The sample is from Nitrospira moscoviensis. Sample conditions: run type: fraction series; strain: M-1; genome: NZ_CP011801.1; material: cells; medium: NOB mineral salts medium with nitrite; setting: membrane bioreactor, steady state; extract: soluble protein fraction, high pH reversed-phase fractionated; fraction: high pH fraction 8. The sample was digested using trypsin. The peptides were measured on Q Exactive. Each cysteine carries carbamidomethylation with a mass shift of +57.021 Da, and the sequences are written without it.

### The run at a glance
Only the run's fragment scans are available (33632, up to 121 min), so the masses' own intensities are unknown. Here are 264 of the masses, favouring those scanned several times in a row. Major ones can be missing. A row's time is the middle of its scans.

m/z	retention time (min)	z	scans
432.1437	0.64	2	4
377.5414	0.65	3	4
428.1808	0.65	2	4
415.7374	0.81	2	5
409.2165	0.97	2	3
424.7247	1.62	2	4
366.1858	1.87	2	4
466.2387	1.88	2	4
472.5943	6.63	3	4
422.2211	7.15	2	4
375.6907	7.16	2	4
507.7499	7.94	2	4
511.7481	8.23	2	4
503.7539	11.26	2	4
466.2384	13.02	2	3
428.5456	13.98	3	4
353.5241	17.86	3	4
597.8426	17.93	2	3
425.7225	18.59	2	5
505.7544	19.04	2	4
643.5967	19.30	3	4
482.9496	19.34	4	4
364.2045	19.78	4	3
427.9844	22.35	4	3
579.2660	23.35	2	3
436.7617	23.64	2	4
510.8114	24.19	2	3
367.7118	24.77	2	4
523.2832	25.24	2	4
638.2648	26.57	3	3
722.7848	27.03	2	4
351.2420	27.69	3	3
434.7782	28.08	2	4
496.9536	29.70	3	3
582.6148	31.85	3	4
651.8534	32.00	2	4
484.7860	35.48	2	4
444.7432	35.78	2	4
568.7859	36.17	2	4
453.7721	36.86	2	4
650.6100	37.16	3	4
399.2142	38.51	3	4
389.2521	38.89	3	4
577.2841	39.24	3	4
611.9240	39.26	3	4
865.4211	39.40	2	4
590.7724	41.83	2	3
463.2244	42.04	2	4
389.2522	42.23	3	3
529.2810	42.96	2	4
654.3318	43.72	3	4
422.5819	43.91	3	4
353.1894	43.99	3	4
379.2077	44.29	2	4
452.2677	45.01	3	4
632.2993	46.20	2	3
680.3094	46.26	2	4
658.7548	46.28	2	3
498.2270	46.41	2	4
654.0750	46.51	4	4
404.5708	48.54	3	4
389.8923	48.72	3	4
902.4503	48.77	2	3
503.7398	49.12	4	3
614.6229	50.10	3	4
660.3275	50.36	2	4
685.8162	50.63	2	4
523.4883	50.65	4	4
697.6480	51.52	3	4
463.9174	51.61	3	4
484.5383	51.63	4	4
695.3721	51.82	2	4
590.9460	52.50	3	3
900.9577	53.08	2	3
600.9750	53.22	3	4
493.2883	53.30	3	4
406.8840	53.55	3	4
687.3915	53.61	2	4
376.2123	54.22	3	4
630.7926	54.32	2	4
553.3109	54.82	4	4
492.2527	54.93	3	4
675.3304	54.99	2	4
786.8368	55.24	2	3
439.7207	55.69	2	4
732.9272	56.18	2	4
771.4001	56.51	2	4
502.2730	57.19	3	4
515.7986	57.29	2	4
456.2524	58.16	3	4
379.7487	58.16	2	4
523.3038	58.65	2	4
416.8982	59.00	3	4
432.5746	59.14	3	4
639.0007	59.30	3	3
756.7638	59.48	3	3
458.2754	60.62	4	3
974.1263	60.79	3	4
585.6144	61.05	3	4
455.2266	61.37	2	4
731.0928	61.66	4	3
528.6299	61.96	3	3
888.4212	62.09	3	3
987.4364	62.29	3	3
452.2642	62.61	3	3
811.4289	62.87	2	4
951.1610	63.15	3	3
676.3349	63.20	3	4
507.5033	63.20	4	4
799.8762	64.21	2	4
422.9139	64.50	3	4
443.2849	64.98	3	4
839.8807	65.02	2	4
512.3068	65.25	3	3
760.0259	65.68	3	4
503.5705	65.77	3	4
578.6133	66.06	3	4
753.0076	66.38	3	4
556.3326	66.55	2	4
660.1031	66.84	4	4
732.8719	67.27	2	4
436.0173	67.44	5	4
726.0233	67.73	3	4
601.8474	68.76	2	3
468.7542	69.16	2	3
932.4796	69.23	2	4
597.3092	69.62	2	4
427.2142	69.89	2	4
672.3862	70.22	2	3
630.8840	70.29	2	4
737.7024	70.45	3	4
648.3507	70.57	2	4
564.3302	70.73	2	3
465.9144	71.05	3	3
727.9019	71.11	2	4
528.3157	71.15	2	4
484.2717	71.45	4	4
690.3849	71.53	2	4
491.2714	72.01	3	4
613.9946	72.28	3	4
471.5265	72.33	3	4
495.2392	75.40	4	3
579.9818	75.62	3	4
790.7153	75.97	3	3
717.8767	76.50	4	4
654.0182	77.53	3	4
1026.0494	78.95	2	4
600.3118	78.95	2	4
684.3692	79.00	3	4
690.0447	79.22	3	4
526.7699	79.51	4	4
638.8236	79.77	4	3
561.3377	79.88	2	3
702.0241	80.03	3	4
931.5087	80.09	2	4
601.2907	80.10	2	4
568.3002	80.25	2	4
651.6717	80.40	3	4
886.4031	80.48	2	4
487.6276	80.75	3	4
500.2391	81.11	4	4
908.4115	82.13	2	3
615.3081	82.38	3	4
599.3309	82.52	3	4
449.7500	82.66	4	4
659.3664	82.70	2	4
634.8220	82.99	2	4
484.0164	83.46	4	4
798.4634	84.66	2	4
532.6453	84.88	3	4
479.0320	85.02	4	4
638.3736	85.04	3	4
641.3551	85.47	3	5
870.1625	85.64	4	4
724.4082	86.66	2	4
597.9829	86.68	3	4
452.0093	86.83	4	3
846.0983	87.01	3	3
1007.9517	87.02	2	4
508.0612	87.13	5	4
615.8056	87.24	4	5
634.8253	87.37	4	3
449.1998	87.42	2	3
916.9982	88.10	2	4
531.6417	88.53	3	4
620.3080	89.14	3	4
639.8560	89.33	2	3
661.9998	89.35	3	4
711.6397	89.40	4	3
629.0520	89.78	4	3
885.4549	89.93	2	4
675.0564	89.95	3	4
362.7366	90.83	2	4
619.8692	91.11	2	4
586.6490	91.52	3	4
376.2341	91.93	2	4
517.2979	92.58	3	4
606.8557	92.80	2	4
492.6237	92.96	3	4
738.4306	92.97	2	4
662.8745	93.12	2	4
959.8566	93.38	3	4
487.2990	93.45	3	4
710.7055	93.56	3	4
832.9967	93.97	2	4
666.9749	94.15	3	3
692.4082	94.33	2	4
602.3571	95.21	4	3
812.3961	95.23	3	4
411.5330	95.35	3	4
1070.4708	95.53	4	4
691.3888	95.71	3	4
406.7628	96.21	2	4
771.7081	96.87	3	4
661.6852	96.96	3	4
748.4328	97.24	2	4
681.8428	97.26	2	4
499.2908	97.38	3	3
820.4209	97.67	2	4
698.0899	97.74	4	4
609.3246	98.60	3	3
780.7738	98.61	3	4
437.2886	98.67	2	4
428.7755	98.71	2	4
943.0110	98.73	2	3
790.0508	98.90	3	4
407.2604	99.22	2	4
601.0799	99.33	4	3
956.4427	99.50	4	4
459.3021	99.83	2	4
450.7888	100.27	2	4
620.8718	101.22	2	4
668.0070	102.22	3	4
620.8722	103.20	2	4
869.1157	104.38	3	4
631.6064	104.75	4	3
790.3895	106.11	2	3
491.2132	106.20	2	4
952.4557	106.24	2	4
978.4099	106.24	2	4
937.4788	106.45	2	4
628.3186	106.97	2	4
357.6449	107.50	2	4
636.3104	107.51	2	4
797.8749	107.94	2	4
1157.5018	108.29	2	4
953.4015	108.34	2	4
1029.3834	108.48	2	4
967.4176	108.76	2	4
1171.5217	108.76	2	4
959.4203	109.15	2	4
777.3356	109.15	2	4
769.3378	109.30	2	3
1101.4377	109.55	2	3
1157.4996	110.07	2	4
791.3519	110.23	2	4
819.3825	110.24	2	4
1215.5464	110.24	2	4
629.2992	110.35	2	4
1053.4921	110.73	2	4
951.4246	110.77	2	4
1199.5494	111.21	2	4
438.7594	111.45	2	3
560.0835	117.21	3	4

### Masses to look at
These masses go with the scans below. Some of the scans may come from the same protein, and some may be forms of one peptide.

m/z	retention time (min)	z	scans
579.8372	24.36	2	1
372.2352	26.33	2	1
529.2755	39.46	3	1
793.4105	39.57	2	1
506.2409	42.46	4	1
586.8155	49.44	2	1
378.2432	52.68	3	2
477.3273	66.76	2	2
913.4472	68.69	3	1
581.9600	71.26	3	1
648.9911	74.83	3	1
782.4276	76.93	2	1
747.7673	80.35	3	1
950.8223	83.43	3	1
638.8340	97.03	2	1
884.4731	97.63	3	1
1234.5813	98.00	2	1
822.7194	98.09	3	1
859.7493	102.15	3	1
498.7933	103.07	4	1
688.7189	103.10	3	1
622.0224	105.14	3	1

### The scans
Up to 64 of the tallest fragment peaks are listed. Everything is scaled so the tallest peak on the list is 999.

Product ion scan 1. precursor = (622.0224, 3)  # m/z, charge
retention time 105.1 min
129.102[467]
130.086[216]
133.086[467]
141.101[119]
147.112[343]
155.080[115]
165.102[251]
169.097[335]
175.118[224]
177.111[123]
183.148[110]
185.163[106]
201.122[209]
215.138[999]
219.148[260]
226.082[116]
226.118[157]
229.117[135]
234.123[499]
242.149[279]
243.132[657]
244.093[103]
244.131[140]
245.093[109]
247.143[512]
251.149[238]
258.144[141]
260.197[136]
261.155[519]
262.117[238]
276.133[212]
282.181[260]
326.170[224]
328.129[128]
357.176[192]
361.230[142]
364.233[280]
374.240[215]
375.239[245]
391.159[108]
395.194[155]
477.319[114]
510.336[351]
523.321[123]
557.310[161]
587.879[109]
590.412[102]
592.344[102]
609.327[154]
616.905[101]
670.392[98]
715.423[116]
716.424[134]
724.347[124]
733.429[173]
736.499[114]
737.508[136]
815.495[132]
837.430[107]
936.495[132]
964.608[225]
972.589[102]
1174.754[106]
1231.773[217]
Assignments:
y1 +K 147.11
y2 +I 260.20
y4 +HL 510.34
y6 +LL 736.50
y8 +DL 964.61
y10 +PL 1174.75
y10 2+ 587.88
y11 +G 1231.77
b2 +IE 243.13
b3 +N 357.18
y1-H2O 129.10
y1-NH3 130.09
a2 215.14
internal PLD 326.17
internal LLH 364.23
internal ENF 391.16
internal LLLH 477.32
Peptide call: IENFEGPLDLLLHLIK (0.99)
From: Segregation and condensation protein A (scpA, A0A0K2GAZ7)
Likely also present: FQPALLQEVIDSFVEK (3+, m/z 621.67): b2 276.13, b5 557.31, b6 670.39, y6 724.35, y7 837.43, y8 936.50

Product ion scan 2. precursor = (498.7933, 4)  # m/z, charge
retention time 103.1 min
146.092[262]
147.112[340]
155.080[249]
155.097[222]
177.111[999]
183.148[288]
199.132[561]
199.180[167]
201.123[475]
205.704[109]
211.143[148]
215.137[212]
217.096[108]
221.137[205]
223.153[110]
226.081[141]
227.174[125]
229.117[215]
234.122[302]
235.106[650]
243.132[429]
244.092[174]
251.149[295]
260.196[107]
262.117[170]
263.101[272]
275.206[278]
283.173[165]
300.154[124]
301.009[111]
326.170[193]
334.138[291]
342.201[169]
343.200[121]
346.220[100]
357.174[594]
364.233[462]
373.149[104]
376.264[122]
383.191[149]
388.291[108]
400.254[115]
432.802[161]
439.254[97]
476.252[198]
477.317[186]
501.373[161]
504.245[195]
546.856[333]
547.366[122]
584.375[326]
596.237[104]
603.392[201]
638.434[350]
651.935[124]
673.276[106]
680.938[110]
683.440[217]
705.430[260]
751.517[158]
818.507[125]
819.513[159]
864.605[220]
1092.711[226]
Relative to scan 1, the neutral mass is about 128.10 Da heavier. The peaks in common include scan 1's b2, b3 and y1. Shifted by that mass, divided by the ion's charge: scan 1's y2 to 388.29 (y3 here), y4 to 638.43 (y5 here), y6 to 864.61 (y7 here), y8 to 1092.71 (y9 here), y10 2+ to 651.94 (y11 2+ here).
Assignments:
y1 +K 147.11
y2 +K 275.21
y3 +I 388.29
y4 +L 501.37
y5 +H 638.43
y6 +L 751.52
y6 2+ 376.26
y7 +L 864.61
y7 2+ 432.80
y9 +DL 1092.71
y9 2+ 546.86
y10 2+ +L 603.39
y11 2+ +P 651.94
y14 2+ +FEG 818.51
b2 +IE 243.13
b3 +N 357.17
b4 +F 504.25
b6-NH3 673.28
a2 215.14
a4 476.25
internal PLD 326.17
internal FEG 334.14
internal LDL 342.20
internal LLH 364.23
internal GPLD 383.19
internal PLDL 439.25
internal LLLH 477.32
Peptide call: IENFEGPLDLLLHLIKK (0.99)
From: Segregation and condensation protein A (scpA, A0A0K2GAZ7)

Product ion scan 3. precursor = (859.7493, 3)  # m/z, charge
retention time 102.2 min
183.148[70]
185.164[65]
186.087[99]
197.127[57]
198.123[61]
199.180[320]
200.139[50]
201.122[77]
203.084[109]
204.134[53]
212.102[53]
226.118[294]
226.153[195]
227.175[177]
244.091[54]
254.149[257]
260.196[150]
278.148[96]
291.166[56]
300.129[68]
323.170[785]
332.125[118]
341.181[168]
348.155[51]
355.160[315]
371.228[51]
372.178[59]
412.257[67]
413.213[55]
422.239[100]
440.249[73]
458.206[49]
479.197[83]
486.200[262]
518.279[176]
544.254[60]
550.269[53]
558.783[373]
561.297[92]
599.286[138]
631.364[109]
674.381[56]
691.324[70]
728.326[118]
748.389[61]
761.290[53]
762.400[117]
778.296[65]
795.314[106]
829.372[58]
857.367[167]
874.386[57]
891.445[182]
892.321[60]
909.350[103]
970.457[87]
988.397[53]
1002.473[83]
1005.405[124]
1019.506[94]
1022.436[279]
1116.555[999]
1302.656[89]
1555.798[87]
Assignments:
y2 +LK 260.20
y4 +EE 518.28
y5 +I 631.36
y6 +M 762.40
y7 +E 891.45
y8 +Q 1019.51
y9 +P 1116.56
y9 2+ 558.78
y11 +SV 1302.66
y14 +PGV 1555.80
b2 +MA 203.08
b3 +E 332.13
b4 +F 479.20
b7 +MNA 795.31
b8 +N 909.35
b9 +I 1022.44
y3-H2O 371.23
y8-NH3 1002.47
y9-NH3 2+ 550.27
b8-NH3 892.32
b9-NH3 1005.41
internal NA 186.09
internal VP 197.13
internal PQ-CO 198.12
internal PQ 226.12
internal PGV 254.15
internal NAN 300.13
internal PGVS 341.18
internal AEF 348.16
internal PQE 355.16
internal NANI 413.21
internal PGVSV 440.25
internal PQEM 486.20
internal PQEMI 599.29
internal PQEMIE 728.33
Peptide call: MAEFMNANIPGVSVPQEMIEELK (0.99)
From: Methylenetetrahydrofolate reductase (metF, A0A0K2G846)

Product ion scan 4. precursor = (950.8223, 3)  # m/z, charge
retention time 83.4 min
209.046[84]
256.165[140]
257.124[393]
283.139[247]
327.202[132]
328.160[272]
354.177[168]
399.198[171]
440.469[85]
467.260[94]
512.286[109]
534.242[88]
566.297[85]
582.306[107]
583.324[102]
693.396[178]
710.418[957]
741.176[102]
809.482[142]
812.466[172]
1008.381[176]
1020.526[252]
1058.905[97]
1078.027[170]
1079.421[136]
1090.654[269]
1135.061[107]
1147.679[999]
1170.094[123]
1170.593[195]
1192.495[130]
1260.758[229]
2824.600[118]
Assignments:
y6 710.42
y7 +V 809.48
y10 +PIA 1090.65
y11 +G 1147.68
y12 +I 1260.76
y15 2+ +PEH 812.47
y19 2+ 1020.53
y20 2+ +D 1078.03
y22 2+ +AI 1170.09
b3 +AGQ 257.12
b4 +A 328.16
b5 +A 399.20
b6 +L 512.29
b7 +A 583.32
y6-NH3 693.40
b7-NH3 566.30
internal AAL 256.17
internal AALA 327.20
y22 2+ 13C 1170.59
Peptide call: AGQAALAIDGDDEPEHIGPIAVPPEVIR (0.90)
From: PD-(D/E)XK endonuclease-like domain-containing protein (NITMOv2_2265, A0A0K2GCJ3)

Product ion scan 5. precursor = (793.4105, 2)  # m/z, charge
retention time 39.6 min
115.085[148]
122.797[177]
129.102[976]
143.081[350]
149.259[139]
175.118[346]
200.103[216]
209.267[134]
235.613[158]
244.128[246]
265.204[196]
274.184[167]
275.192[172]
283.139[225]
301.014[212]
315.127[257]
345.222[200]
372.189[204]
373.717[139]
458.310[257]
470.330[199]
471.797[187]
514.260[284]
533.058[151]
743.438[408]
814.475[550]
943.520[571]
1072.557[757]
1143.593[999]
Assignments:
y1 +R 175.12
y2 +V 274.18
y3 +A 345.22
y4 +I 458.31
y7 +GVE 743.44
y8 +A 814.48
y9 +E 943.52
y10 +E 1072.56
y11 +A 1143.59
b2 +AA 143.08
b3 +G 200.10
b4 +D 315.13
b6 +KA 514.26
a2 115.09
internal DK 244.13
Peptide call: AAGDKAEEAGVEIAVR (0.99)
From: Methylenetetrahydrofolate reductase (metF, A0A0K2G846)

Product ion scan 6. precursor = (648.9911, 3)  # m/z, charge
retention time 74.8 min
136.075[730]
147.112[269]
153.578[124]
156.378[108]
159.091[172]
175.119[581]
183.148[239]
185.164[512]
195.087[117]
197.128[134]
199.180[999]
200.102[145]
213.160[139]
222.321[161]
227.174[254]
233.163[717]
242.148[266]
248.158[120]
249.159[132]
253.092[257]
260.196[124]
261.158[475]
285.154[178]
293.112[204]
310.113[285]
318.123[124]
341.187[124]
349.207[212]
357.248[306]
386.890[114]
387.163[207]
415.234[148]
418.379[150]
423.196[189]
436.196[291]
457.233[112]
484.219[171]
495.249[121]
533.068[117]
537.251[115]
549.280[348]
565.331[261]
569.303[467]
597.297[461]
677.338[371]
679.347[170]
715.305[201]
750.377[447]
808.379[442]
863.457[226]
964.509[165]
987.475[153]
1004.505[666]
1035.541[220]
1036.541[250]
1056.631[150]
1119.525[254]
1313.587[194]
Assignments:
y1 +R 175.12
y3 +TC 436.20
y4 +L 549.28
y5 +Q 677.34
y6 +M 808.38
y8 +PV 1004.51
y9 +D 1119.53
b2 +LL 227.17
b10 2+ 569.30
y2-NH3 318.12
y8-NH3 987.48
a2 199.18
internal GHD 310.11
internal LGHD 423.20
Imm-Y 136.08
Peptide call: LLYELGHDPVMQLTCR (0.99)
From: Methylenetetrahydrofolate reductase (metF, A0A0K2G846)

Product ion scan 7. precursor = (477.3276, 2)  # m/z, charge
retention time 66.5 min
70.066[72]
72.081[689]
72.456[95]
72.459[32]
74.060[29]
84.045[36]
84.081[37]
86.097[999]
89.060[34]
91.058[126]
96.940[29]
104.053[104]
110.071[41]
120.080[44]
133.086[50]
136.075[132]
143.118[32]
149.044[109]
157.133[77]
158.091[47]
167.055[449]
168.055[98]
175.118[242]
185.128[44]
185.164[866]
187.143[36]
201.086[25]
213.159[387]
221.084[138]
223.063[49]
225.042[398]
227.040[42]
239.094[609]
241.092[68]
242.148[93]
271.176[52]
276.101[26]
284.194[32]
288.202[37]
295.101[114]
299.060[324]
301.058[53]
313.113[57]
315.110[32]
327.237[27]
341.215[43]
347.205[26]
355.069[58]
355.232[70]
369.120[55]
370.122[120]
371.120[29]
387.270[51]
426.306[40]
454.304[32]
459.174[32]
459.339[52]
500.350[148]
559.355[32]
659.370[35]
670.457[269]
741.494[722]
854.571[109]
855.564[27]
Assignments:
y1 +R 175.12
y2 +L 288.20
y3 +V 387.27
y4 +L 500.35
y6 +GI 670.46
y7 +A 741.49
y8 +L 854.57
b2 +VL 213.16
b3 +A 284.19
b4 +G 341.22
b5 +I 454.30
y1-NH3 158.09
y2-NH3 271.18
a2 185.16
a5 426.31
internal LA-CO 157.13
internal LA 185.13
internal LAG 242.15
internal LAGI 355.23
Imm-V 72.08
Imm-L/I 86.10
Peptide call: VLAGILVLR (0.99)
From: Methylenetetrahydrofolate reductase (metF, A0A0K2G846)

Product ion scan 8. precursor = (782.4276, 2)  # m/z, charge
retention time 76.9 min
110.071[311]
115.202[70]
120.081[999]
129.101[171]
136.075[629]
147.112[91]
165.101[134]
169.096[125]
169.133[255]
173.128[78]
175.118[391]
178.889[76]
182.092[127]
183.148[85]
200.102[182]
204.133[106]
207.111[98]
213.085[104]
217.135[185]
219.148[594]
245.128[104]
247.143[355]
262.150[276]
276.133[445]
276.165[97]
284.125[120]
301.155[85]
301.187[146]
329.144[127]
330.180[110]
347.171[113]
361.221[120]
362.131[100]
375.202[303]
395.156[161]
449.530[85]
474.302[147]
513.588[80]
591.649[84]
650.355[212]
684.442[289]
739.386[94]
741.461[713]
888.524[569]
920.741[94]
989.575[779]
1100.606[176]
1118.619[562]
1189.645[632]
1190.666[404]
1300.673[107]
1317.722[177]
Assignments:
y1 +R 175.12
y2 +S 262.15
y3 +V 361.22
y4 +L 474.30
y6 +PI 684.44
y7 +G 741.46
y8 +F 888.52
y9 +T 989.58
y10 +E 1118.62
y11 +A 1189.65
y12 +Q 1317.72
b2 +VF 247.14
b3 +Q 375.20
y10-H2O 1100.61
y12-NH3 1300.67
y12-H2O 2+ 650.36
a2 219.15
internal QA 200.10
internal FQ 276.13
internal QAE 329.14
internal FQA 347.17
Imm-F 120.08
Peptide call: VFQAETFGPILVSR (0.99)
From: Segregation and condensation protein A (scpA, A0A0K2GAZ7)

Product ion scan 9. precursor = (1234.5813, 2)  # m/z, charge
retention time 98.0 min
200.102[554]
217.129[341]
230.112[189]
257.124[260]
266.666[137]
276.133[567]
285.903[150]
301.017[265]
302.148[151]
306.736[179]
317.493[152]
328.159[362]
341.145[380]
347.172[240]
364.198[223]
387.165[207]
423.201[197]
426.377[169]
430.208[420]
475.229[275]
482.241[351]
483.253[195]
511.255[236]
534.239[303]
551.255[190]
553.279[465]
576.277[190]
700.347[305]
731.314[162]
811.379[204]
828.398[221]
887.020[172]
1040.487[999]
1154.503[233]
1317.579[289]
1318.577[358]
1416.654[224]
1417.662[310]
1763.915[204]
Assignments:
y4 482.24
y5 +A 553.28
y6 +F 700.35
y7 +Q 828.40
y9 +PD 1040.49
y10 +N 1154.50
y11 +Y 1317.58
y12 +V 1416.65
b3 +AGA 200.10
b4 +Q 328.16
b5 +F 475.23
y7-NH3 811.38
internal GAQ 257.12
internal FAG 276.13
internal PDQ 341.15
internal AQF 347.17
internal QFF 423.20
internal QFFQ 551.26
y11 13C 1318.58
y12 13C 1417.66
Peptide call: AGAQFFQTQAVYNPDQFAGFMK selected as M+2 (0.90)
From: Methylenetetrahydrofolate reductase (metF, A0A0K2G846)

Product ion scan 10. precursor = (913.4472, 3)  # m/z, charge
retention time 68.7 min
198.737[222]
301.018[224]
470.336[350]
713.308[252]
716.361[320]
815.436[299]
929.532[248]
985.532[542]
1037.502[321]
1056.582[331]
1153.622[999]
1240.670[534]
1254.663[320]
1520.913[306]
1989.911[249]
Assignments:
y6 716.36
y7 +V 815.44
y9 +GL 985.53
y10 +A 1056.58
y11 +P 1153.62
y12 +S 1240.67
b9 1037.50
Peptide call: HLFRPDEAAESQDSPAGLVQQGLDR selected as M+2 (0.90)
From: PD-(D/E)XK endonuclease-like domain-containing protein (NITMOv2_2265, A0A0K2GCJ3)

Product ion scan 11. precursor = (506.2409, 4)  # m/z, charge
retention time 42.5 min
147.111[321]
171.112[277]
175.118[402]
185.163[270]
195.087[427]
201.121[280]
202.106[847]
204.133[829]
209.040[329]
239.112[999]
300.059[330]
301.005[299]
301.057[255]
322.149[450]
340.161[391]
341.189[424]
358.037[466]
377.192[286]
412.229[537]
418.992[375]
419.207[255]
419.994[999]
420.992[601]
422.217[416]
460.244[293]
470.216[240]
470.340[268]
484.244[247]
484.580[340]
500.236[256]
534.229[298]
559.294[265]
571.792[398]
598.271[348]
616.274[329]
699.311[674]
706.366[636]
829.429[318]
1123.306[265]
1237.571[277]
Assignments:
y1 +K 147.11
y2 +G 204.13
y3 +H 341.19
y4 +A 412.23
y5 +F 559.29
y6 +F 706.37
y7 2+ +H 422.22
y10 2+ +PTT 571.79
b2 +TH 239.11
b3 +T 340.16
b5 +FE 616.27
b3-H2O 322.15
b5-H2O 598.27
b6-H2O 699.31
internal HG 195.09
Peptide call: THTFETYPTTHFFAHGK (0.99)
From: Putative Thioredoxin (NITMOv2_4333, A0A0K2GIL5)

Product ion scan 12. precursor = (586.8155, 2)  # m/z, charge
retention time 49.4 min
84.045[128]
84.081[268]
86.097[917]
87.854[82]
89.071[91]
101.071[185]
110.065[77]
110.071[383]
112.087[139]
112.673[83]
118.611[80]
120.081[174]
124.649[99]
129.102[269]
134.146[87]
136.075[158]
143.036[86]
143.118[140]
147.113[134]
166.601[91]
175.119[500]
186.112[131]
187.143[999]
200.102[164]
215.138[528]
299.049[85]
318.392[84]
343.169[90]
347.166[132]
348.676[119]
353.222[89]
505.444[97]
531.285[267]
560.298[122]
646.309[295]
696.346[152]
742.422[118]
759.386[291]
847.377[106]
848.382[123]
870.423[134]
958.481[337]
Assignments:
y1 +R 175.12
y3 +GD 347.17
y5 +AI 531.29
y6 +D 646.31
y7 +L 759.39
y9 +AQ 958.48
b2 +TL 215.14
y8-NH3 870.42
b7-NH3 696.35
a2 187.14
internal AQ 200.10
Imm-Q-NH3 84.05
Imm-L/I 86.10
Imm-Q 101.07
Imm-R-NH3 112.09
Peptide call: TLAQLDAIGDR (0.99)
From: PD-(D/E)XK endonuclease-like domain-containing protein (NITMOv2_2265, A0A0K2GCJ3)

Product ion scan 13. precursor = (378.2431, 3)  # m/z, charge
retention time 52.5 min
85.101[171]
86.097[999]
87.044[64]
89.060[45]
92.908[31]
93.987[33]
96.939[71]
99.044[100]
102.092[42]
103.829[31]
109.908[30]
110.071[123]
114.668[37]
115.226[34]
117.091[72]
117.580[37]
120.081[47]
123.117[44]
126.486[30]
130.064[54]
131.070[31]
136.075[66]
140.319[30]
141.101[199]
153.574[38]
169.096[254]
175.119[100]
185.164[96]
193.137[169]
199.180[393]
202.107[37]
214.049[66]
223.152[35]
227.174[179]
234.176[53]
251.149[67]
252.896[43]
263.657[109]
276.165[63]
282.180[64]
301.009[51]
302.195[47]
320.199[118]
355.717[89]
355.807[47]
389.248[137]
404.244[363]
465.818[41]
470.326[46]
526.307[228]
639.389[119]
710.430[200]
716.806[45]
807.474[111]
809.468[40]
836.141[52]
Assignments:
y1 +R 175.12
y2 +T 276.17
y3 +I 389.25
y4 +H 526.31
y4 2+ 263.66
y5 +L 639.39
y5 2+ 320.20
y6 +A 710.43
y6 2+ 355.72
y7 +P 807.47
y7 2+ 404.24
b2 +LL 227.17
a2 199.18
internal PA-CO 141.10
internal PA 169.10
internal LH-CO 223.15
internal LH 251.15
internal PAL 282.18
Imm-L/I 86.10
Imm-H 110.07
Peptide call: LLVPALHITR (0.99)
From: PD-(D/E)XK endonuclease-like domain-containing protein (NITMOv2_2265, A0A0K2GCJ3)

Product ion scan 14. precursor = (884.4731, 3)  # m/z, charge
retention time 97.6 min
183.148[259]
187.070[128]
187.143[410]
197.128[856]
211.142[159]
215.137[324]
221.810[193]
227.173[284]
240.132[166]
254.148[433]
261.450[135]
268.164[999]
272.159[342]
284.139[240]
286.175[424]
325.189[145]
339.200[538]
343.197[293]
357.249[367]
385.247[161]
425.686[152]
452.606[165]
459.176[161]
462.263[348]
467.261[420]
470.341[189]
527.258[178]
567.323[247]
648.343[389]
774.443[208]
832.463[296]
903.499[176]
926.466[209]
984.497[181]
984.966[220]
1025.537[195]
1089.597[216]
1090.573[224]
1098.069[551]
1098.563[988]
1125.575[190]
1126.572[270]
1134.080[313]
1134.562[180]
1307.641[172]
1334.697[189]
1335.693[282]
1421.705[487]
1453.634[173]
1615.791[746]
Assignments:
y4 462.26
y5 +W 648.34
y7 +AL 832.46
y8 +A 903.50
y9 +W 1089.60
y12 +SGT 1334.70
y13 +S 1421.71
y15 +GH 1615.79
y20 2+ 1098.07
b2 +LT 215.14
b3 +A 286.18
b4 +V 385.25
y18-NH3 2+ 984.50
b2-H2O 197.13
b3-H2O 268.16
a2 187.14
a4 357.25
internal PL-CO 183.15
internal PL 211.14
internal TAV-H2O 254.15
internal TAV 272.16
internal PLQ 339.20
internal TAVA 343.20
internal PLQQ 467.26
y20 2+ 13C 1098.56
y12 13C 1335.69
Peptide call: LTAVAPLQQIGHSSGTWAALWSTVR selected as M+1 (0.95)
From: PD-(D/E)XK endonuclease-like domain-containing protein (NITMOv2_2265, A0A0K2GCJ3)

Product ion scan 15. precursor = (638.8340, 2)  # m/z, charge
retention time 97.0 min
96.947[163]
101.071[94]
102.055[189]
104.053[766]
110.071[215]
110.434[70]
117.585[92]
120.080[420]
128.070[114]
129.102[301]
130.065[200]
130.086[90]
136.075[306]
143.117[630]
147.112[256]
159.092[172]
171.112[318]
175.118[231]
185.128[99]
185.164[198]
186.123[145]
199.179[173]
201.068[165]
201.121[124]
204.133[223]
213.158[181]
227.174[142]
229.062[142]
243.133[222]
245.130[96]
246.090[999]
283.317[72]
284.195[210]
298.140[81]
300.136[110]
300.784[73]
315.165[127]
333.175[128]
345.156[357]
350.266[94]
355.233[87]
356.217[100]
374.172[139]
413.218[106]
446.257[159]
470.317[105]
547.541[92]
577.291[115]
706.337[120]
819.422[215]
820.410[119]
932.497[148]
Assignments:
y1 +K 147.11
y2 +G 204.13
y3 +E 333.18
y4 +L 446.26
y5 +M 577.29
y6 +E 706.34
y7 +L 819.42
y8 +I 932.50
b2 +MN 246.09
b3 +V 345.16
y1-H2O 129.10
y1-NH3 130.09
y2-H2O 186.12
y3-H2O 315.17
b2-NH3 229.06
internal ILE 356.22
internal LEM 374.17
Imm-E 102.06
Imm-M 104.05
Peptide call: MNVILEMLEGK (0.99)
From: Segregation and condensation protein A (scpA, A0A0K2GAZ7)

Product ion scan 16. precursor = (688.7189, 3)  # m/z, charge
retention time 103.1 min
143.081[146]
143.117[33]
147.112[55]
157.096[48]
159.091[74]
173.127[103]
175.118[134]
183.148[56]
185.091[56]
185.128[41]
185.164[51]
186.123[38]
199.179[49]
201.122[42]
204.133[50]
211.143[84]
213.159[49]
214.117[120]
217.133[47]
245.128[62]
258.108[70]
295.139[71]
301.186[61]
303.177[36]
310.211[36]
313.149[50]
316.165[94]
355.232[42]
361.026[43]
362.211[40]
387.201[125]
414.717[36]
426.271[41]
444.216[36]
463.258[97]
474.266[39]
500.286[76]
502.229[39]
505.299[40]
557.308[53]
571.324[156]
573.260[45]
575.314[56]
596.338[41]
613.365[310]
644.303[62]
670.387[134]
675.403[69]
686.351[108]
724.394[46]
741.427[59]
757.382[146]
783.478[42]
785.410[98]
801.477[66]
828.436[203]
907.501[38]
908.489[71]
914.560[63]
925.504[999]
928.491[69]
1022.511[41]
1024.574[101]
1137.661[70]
Assignments:
y1 +R 175.12
y5 613.37
y6 +Q 741.43
y8 +PS 925.50
y8 2+ 463.26
y9 +V 1024.57
y10 +L 1137.66
b2 +AA 143.08
b3 +D 258.11
b5 +PF 502.23
b6 +A 573.26
b7 +A 644.30
b8 +L 757.38
y5-NH3 596.34
y6-NH3 724.39
y6-H2O 2+ 362.21
y8-H2O 907.50
y8-NH3 908.49
internal PS-CO 157.10
internal PL-CO 183.15
internal PS 185.09
internal AL 185.13
internal VL-CO 185.16
internal PL 211.14
internal VL 213.16
internal PF-CO 217.13
internal PF 245.13
internal PSQ-H2O 295.14
internal LVP 310.21
internal PSQ 313.15
internal PFA 316.17
internal ALAV 355.23
internal PFAA 387.20
internal PFAAL 500.29
internal PFAALA 571.32
Peptide call: AADPFAALAVLVPSQPLVER (0.99)
From: PD-(D/E)XK endonuclease-like domain-containing protein (NITMOv2_2265, A0A0K2GCJ3)

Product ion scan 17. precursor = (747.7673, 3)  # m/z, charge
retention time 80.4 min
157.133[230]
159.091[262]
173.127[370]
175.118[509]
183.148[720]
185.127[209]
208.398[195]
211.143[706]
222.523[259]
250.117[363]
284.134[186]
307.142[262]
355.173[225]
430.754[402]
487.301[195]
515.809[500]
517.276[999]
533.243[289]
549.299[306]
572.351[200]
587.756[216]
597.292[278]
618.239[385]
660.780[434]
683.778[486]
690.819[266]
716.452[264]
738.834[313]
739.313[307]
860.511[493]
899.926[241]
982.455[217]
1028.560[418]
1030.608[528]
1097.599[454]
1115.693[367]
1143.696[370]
Assignments:
y2 +CK 307.14
y4 +PL 517.28
y9 1097.60
y9 2+ 549.30
b6 716.45
b8 +SG 860.51
b8 2+ 430.75
b9 2+ +I 487.30
b10 +G 1030.61
b10 2+ 515.81
b11 +L 1143.70
b11 2+ 572.35
a11 1115.69
Peptide call: HRIPLVSGIGLPLIQEPLCK selected as M+1 (0.90)
From: PD-(D/E)XK endonuclease-like domain-containing protein (NITMOv2_2265, A0A0K2GCJ3)

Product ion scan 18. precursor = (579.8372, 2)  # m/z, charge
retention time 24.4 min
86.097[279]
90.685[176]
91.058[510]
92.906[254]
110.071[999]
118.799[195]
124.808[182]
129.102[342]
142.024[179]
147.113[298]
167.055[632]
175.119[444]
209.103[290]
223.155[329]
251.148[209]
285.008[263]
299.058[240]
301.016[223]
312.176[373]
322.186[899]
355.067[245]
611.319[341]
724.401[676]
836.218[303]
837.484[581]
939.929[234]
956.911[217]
Assignments:
y1 +R 175.12
y2 +H 312.18
y5 +AVE 611.32
y6 +L 724.40
y7 +L 837.48
b3 +LAH 322.19
internal AH 209.10
internal HL-CO 223.16
internal HL 251.15
Imm-L/I 86.10
Imm-H 110.07
Peptide call: LAHLLAVEHR (0.99)
From: PD-(D/E)XK endonuclease-like domain-containing protein (NITMOv2_2265, A0A0K2GCJ3)

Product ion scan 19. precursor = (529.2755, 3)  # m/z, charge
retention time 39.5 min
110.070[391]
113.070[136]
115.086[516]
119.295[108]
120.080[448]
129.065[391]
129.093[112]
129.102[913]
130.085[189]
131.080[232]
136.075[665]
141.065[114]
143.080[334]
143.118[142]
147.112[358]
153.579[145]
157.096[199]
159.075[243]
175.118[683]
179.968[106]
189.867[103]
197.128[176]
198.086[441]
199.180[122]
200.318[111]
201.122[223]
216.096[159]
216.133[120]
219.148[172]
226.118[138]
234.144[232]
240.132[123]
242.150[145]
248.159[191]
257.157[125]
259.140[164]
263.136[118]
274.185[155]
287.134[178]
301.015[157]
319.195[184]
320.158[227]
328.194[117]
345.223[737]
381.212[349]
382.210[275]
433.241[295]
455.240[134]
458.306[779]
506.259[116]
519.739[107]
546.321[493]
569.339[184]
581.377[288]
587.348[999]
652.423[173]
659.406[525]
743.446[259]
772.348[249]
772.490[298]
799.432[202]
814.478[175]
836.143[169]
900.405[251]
Same neutral mass as scan 5, in a different charge state and at about the same time. Recurring here: scan 5's b2, y1, y2, y3, y4, y7 and y8.
Assignments:
y1 +R 175.12
y2 +V 274.19
y3 +A 345.22
y4 +I 458.31
y5 +E 587.35
y7 +GV 743.45
y8 +A 814.48
b2 +AA 143.08
b8 772.35
b10 +AG 900.41
y2-NH3 257.16
y3-NH3 328.19
y5-H2O 569.34
a2 115.09
Peptide call: AAGDKAEEAGVEIAVR (0.99)
From: Methylenetetrahydrofolate reductase (metF, A0A0K2G846)
Likely also present: GTGALLLNATK (2+, m/z 529.81): y1 147.11, b2 159.08, b3 216.10, y2 248.16, b4 287.13, y3 319.20, y4 433.24, y5 546.32, y6 659.41, y7 772.49

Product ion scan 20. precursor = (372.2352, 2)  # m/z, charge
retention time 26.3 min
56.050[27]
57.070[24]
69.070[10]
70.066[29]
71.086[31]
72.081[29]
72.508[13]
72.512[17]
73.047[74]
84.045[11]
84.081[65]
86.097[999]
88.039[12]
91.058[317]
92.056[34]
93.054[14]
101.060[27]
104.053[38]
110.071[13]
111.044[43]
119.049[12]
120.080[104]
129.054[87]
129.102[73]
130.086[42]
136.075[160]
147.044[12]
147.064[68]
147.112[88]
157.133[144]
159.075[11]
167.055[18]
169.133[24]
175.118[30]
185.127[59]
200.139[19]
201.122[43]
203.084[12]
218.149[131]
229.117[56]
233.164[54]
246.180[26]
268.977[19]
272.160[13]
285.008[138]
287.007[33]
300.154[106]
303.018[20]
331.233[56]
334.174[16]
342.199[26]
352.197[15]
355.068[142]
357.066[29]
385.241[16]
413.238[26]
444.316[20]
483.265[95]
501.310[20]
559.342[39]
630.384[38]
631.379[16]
Assignments:
y1 +K 147.11
y2 +A 218.15
y3 +I 331.23
y4 +I 444.32
y5 +D 559.34
y6 +A 630.38
b2 +LA 185.13
b3 +D 300.15
b4 +I 413.24
y1-H2O 129.10
y1-NH3 130.09
y2-H2O 200.14
y2-NH3 201.12
a2 157.13
a3 272.16
a4 385.24
internal DI 229.12
internal DII 342.20
Imm-K-NH3 84.08
Imm-L/I 86.10
Imm-D 88.04
Peptide call: LADIIAK (0.95) / LADLLAK (0.05)
The I/L forms fit the peaks equally well.
From: Methylenetetrahydrofolate reductase (metF, A0A0K2G846)

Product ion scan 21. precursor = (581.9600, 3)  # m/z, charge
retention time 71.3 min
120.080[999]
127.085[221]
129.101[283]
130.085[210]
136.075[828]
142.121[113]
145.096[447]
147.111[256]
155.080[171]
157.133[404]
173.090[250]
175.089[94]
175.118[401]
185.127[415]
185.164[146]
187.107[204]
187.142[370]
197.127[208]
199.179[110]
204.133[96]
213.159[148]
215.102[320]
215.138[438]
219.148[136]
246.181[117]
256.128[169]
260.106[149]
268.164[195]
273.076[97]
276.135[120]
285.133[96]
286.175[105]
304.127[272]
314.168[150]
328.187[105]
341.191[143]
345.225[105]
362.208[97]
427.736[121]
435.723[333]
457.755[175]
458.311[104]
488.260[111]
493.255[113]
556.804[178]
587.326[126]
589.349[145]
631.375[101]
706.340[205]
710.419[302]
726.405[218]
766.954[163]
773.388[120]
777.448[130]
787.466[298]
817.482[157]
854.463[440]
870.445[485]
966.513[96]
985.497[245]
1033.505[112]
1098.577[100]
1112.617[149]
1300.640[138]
Assignments:
y1 +R 175.12
y3 +GI 345.23
y4 +L 458.31
y5 +M 589.35
y6 +H 726.41
y8 +GA 854.46
y8 2+ 427.74
y9 +M 985.50
y9 2+ 493.26
y10 +L 1098.58
y12 +SD 1300.64
b2 +IA 185.13
y13-NH3 2+ 706.34
a2 157.13
internal MGA 260.11
Peptide call: IAMQSDLMGAHMLGIR (0.99)
From: Methylenetetrahydrofolate reductase (metF, A0A0K2G846)

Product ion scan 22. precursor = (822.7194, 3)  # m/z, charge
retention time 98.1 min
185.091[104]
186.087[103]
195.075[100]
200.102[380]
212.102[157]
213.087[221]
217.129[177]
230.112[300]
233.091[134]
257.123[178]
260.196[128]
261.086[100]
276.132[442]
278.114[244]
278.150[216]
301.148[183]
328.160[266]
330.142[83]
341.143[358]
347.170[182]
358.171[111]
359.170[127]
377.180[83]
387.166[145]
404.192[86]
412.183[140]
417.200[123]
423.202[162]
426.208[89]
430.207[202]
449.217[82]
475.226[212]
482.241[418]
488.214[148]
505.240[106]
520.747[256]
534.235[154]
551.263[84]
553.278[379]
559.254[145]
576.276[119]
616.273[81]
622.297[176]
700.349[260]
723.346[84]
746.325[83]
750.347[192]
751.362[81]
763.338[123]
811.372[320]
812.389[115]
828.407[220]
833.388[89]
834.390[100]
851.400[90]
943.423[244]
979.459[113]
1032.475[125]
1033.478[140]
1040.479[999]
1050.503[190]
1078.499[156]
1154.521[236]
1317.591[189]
Assignments:
y2 +MK 278.15
y4 +GF 482.24
y5 +A 553.28
y6 +F 700.35
y7 +Q 828.41
y8 +D 943.42
y9 +P 1040.48
y9 2+ 520.75
y10 +N 1154.52
y11 +Y 1317.59
b3 +AGA 200.10
b4 +Q 328.16
b5 +F 475.23
b6 +F 622.30
b7 +Q 750.35
b8 +T 851.40
b9 +Q 979.46
b10 +A 1050.50
y7-NH3 811.37
b8-H2O 833.39
b8-NH3 834.39
b10-H2O 1032.48
b10-NH3 1033.48
internal PD-CO 185.09
internal NP 212.10
internal PD 213.09
internal QT 230.11
internal GAQ 257.12
internal QF 276.13
internal YN 278.11
internal TQA 301.15
internal PDQ 341.14
internal AQF 347.17
internal QTQ 358.17
internal FQT-H2O 359.17
internal FQT 377.18
internal GAQF 404.19
internal QFF 423.20
internal PDQF 488.21
internal FQTQ 505.24
internal QFFQ 551.26
internal PDQFAG 616.27
Peptide call: AGAQFFQTQAVYNPDQFAGFMK (0.99)
From: Methylenetetrahydrofolate reductase (metF, A0A0K2G846)

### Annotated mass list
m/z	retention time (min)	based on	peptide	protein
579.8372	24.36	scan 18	LAHLLAVEHR	PD-(D/E)XK endonuclease-like domain-containing protein (A0A0K2GCJ3)
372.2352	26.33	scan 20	LADIIAK	metF
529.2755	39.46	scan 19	AAGDKAEEAGVEIAVR	metF
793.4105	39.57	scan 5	AAGDKAEEAGVEIAVR	metF
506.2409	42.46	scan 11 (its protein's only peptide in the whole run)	THTFETYPTTHFFAHGK	Putative Thioredoxin (A0A0K2GIL5) (rests on one peptide)
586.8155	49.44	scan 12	TLAQLDAIGDR	PD-(D/E)XK endonuclease-like domain-containing protein (A0A0K2GCJ3)
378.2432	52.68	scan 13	LLVPALHITR	PD-(D/E)XK endonuclease-like domain-containing protein (A0A0K2GCJ3)
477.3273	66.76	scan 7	VLAGILVLR	metF
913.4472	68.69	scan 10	HLFRPDEAAESQDSPAGLVQQGLDR selected as M+2	PD-(D/E)XK endonuclease-like domain-containing protein (A0A0K2GCJ3)
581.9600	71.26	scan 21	IAMQSDLMGAHMLGIR	metF
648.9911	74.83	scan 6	LLYELGHDPVMQLTCR	metF
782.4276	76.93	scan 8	VFQAETFGPILVSR	scpA
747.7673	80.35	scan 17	HRIPLVSGIGLPLIQEPLCK selected as M+1	PD-(D/E)XK endonuclease-like domain-containing protein (A0A0K2GCJ3)
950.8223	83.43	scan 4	AGQAALAIDGDDEPEHIGPIAVPPEVIR	PD-(D/E)XK endonuclease-like domain-containing protein (A0A0K2GCJ3)
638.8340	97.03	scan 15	MNVILEMLEGK	scpA
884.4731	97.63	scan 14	LTAVAPLQQIGHSSGTWAALWSTVR selected as M+1	PD-(D/E)XK endonuclease-like domain-containing protein (A0A0K2GCJ3)
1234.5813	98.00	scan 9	AGAQFFQTQAVYNPDQFAGFMK selected as M+2	metF
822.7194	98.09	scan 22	AGAQFFQTQAVYNPDQFAGFMK	metF
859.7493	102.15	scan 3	MAEFMNANIPGVSVPQEMIEELK	metF
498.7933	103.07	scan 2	IENFEGPLDLLLHLIKK	scpA
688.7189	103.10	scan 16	AADPFAALAVLVPSQPLVER	PD-(D/E)XK endonuclease-like domain-containing protein (A0A0K2GCJ3)
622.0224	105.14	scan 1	IENFEGPLDLLLHLIK	scpA

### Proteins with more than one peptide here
- Scans 1, 2, 8 and 15: 4 peptides of Segregation and condensation protein A (scpA, A0A0K2GAZ7). These scans cover residues 19-35, 188-198 and 234-247 of its 268 residues.
- Scans 3, 5, 6, 7, 9, 19, 20, 21 and 22: 7 peptides of Methylenetetrahydrofolate reductase (metF, A0A0K2G846). These scans cover residues 69-84, 89-104, 183-204, 213-221, 225-263 and 286-292 of its 296 residues.
- Scans 4, 10, 12, 13, 14, 16, 17 and 18: 8 peptides of PD-(D/E)XK endonuclease-like domain-containing protein (NITMOv2_2265, A0A0K2GCJ3). These scans cover residues 26-55, 104-128, 333-352, 399-408, 419-446, 482-506 and 510-520 of its 1059 residues.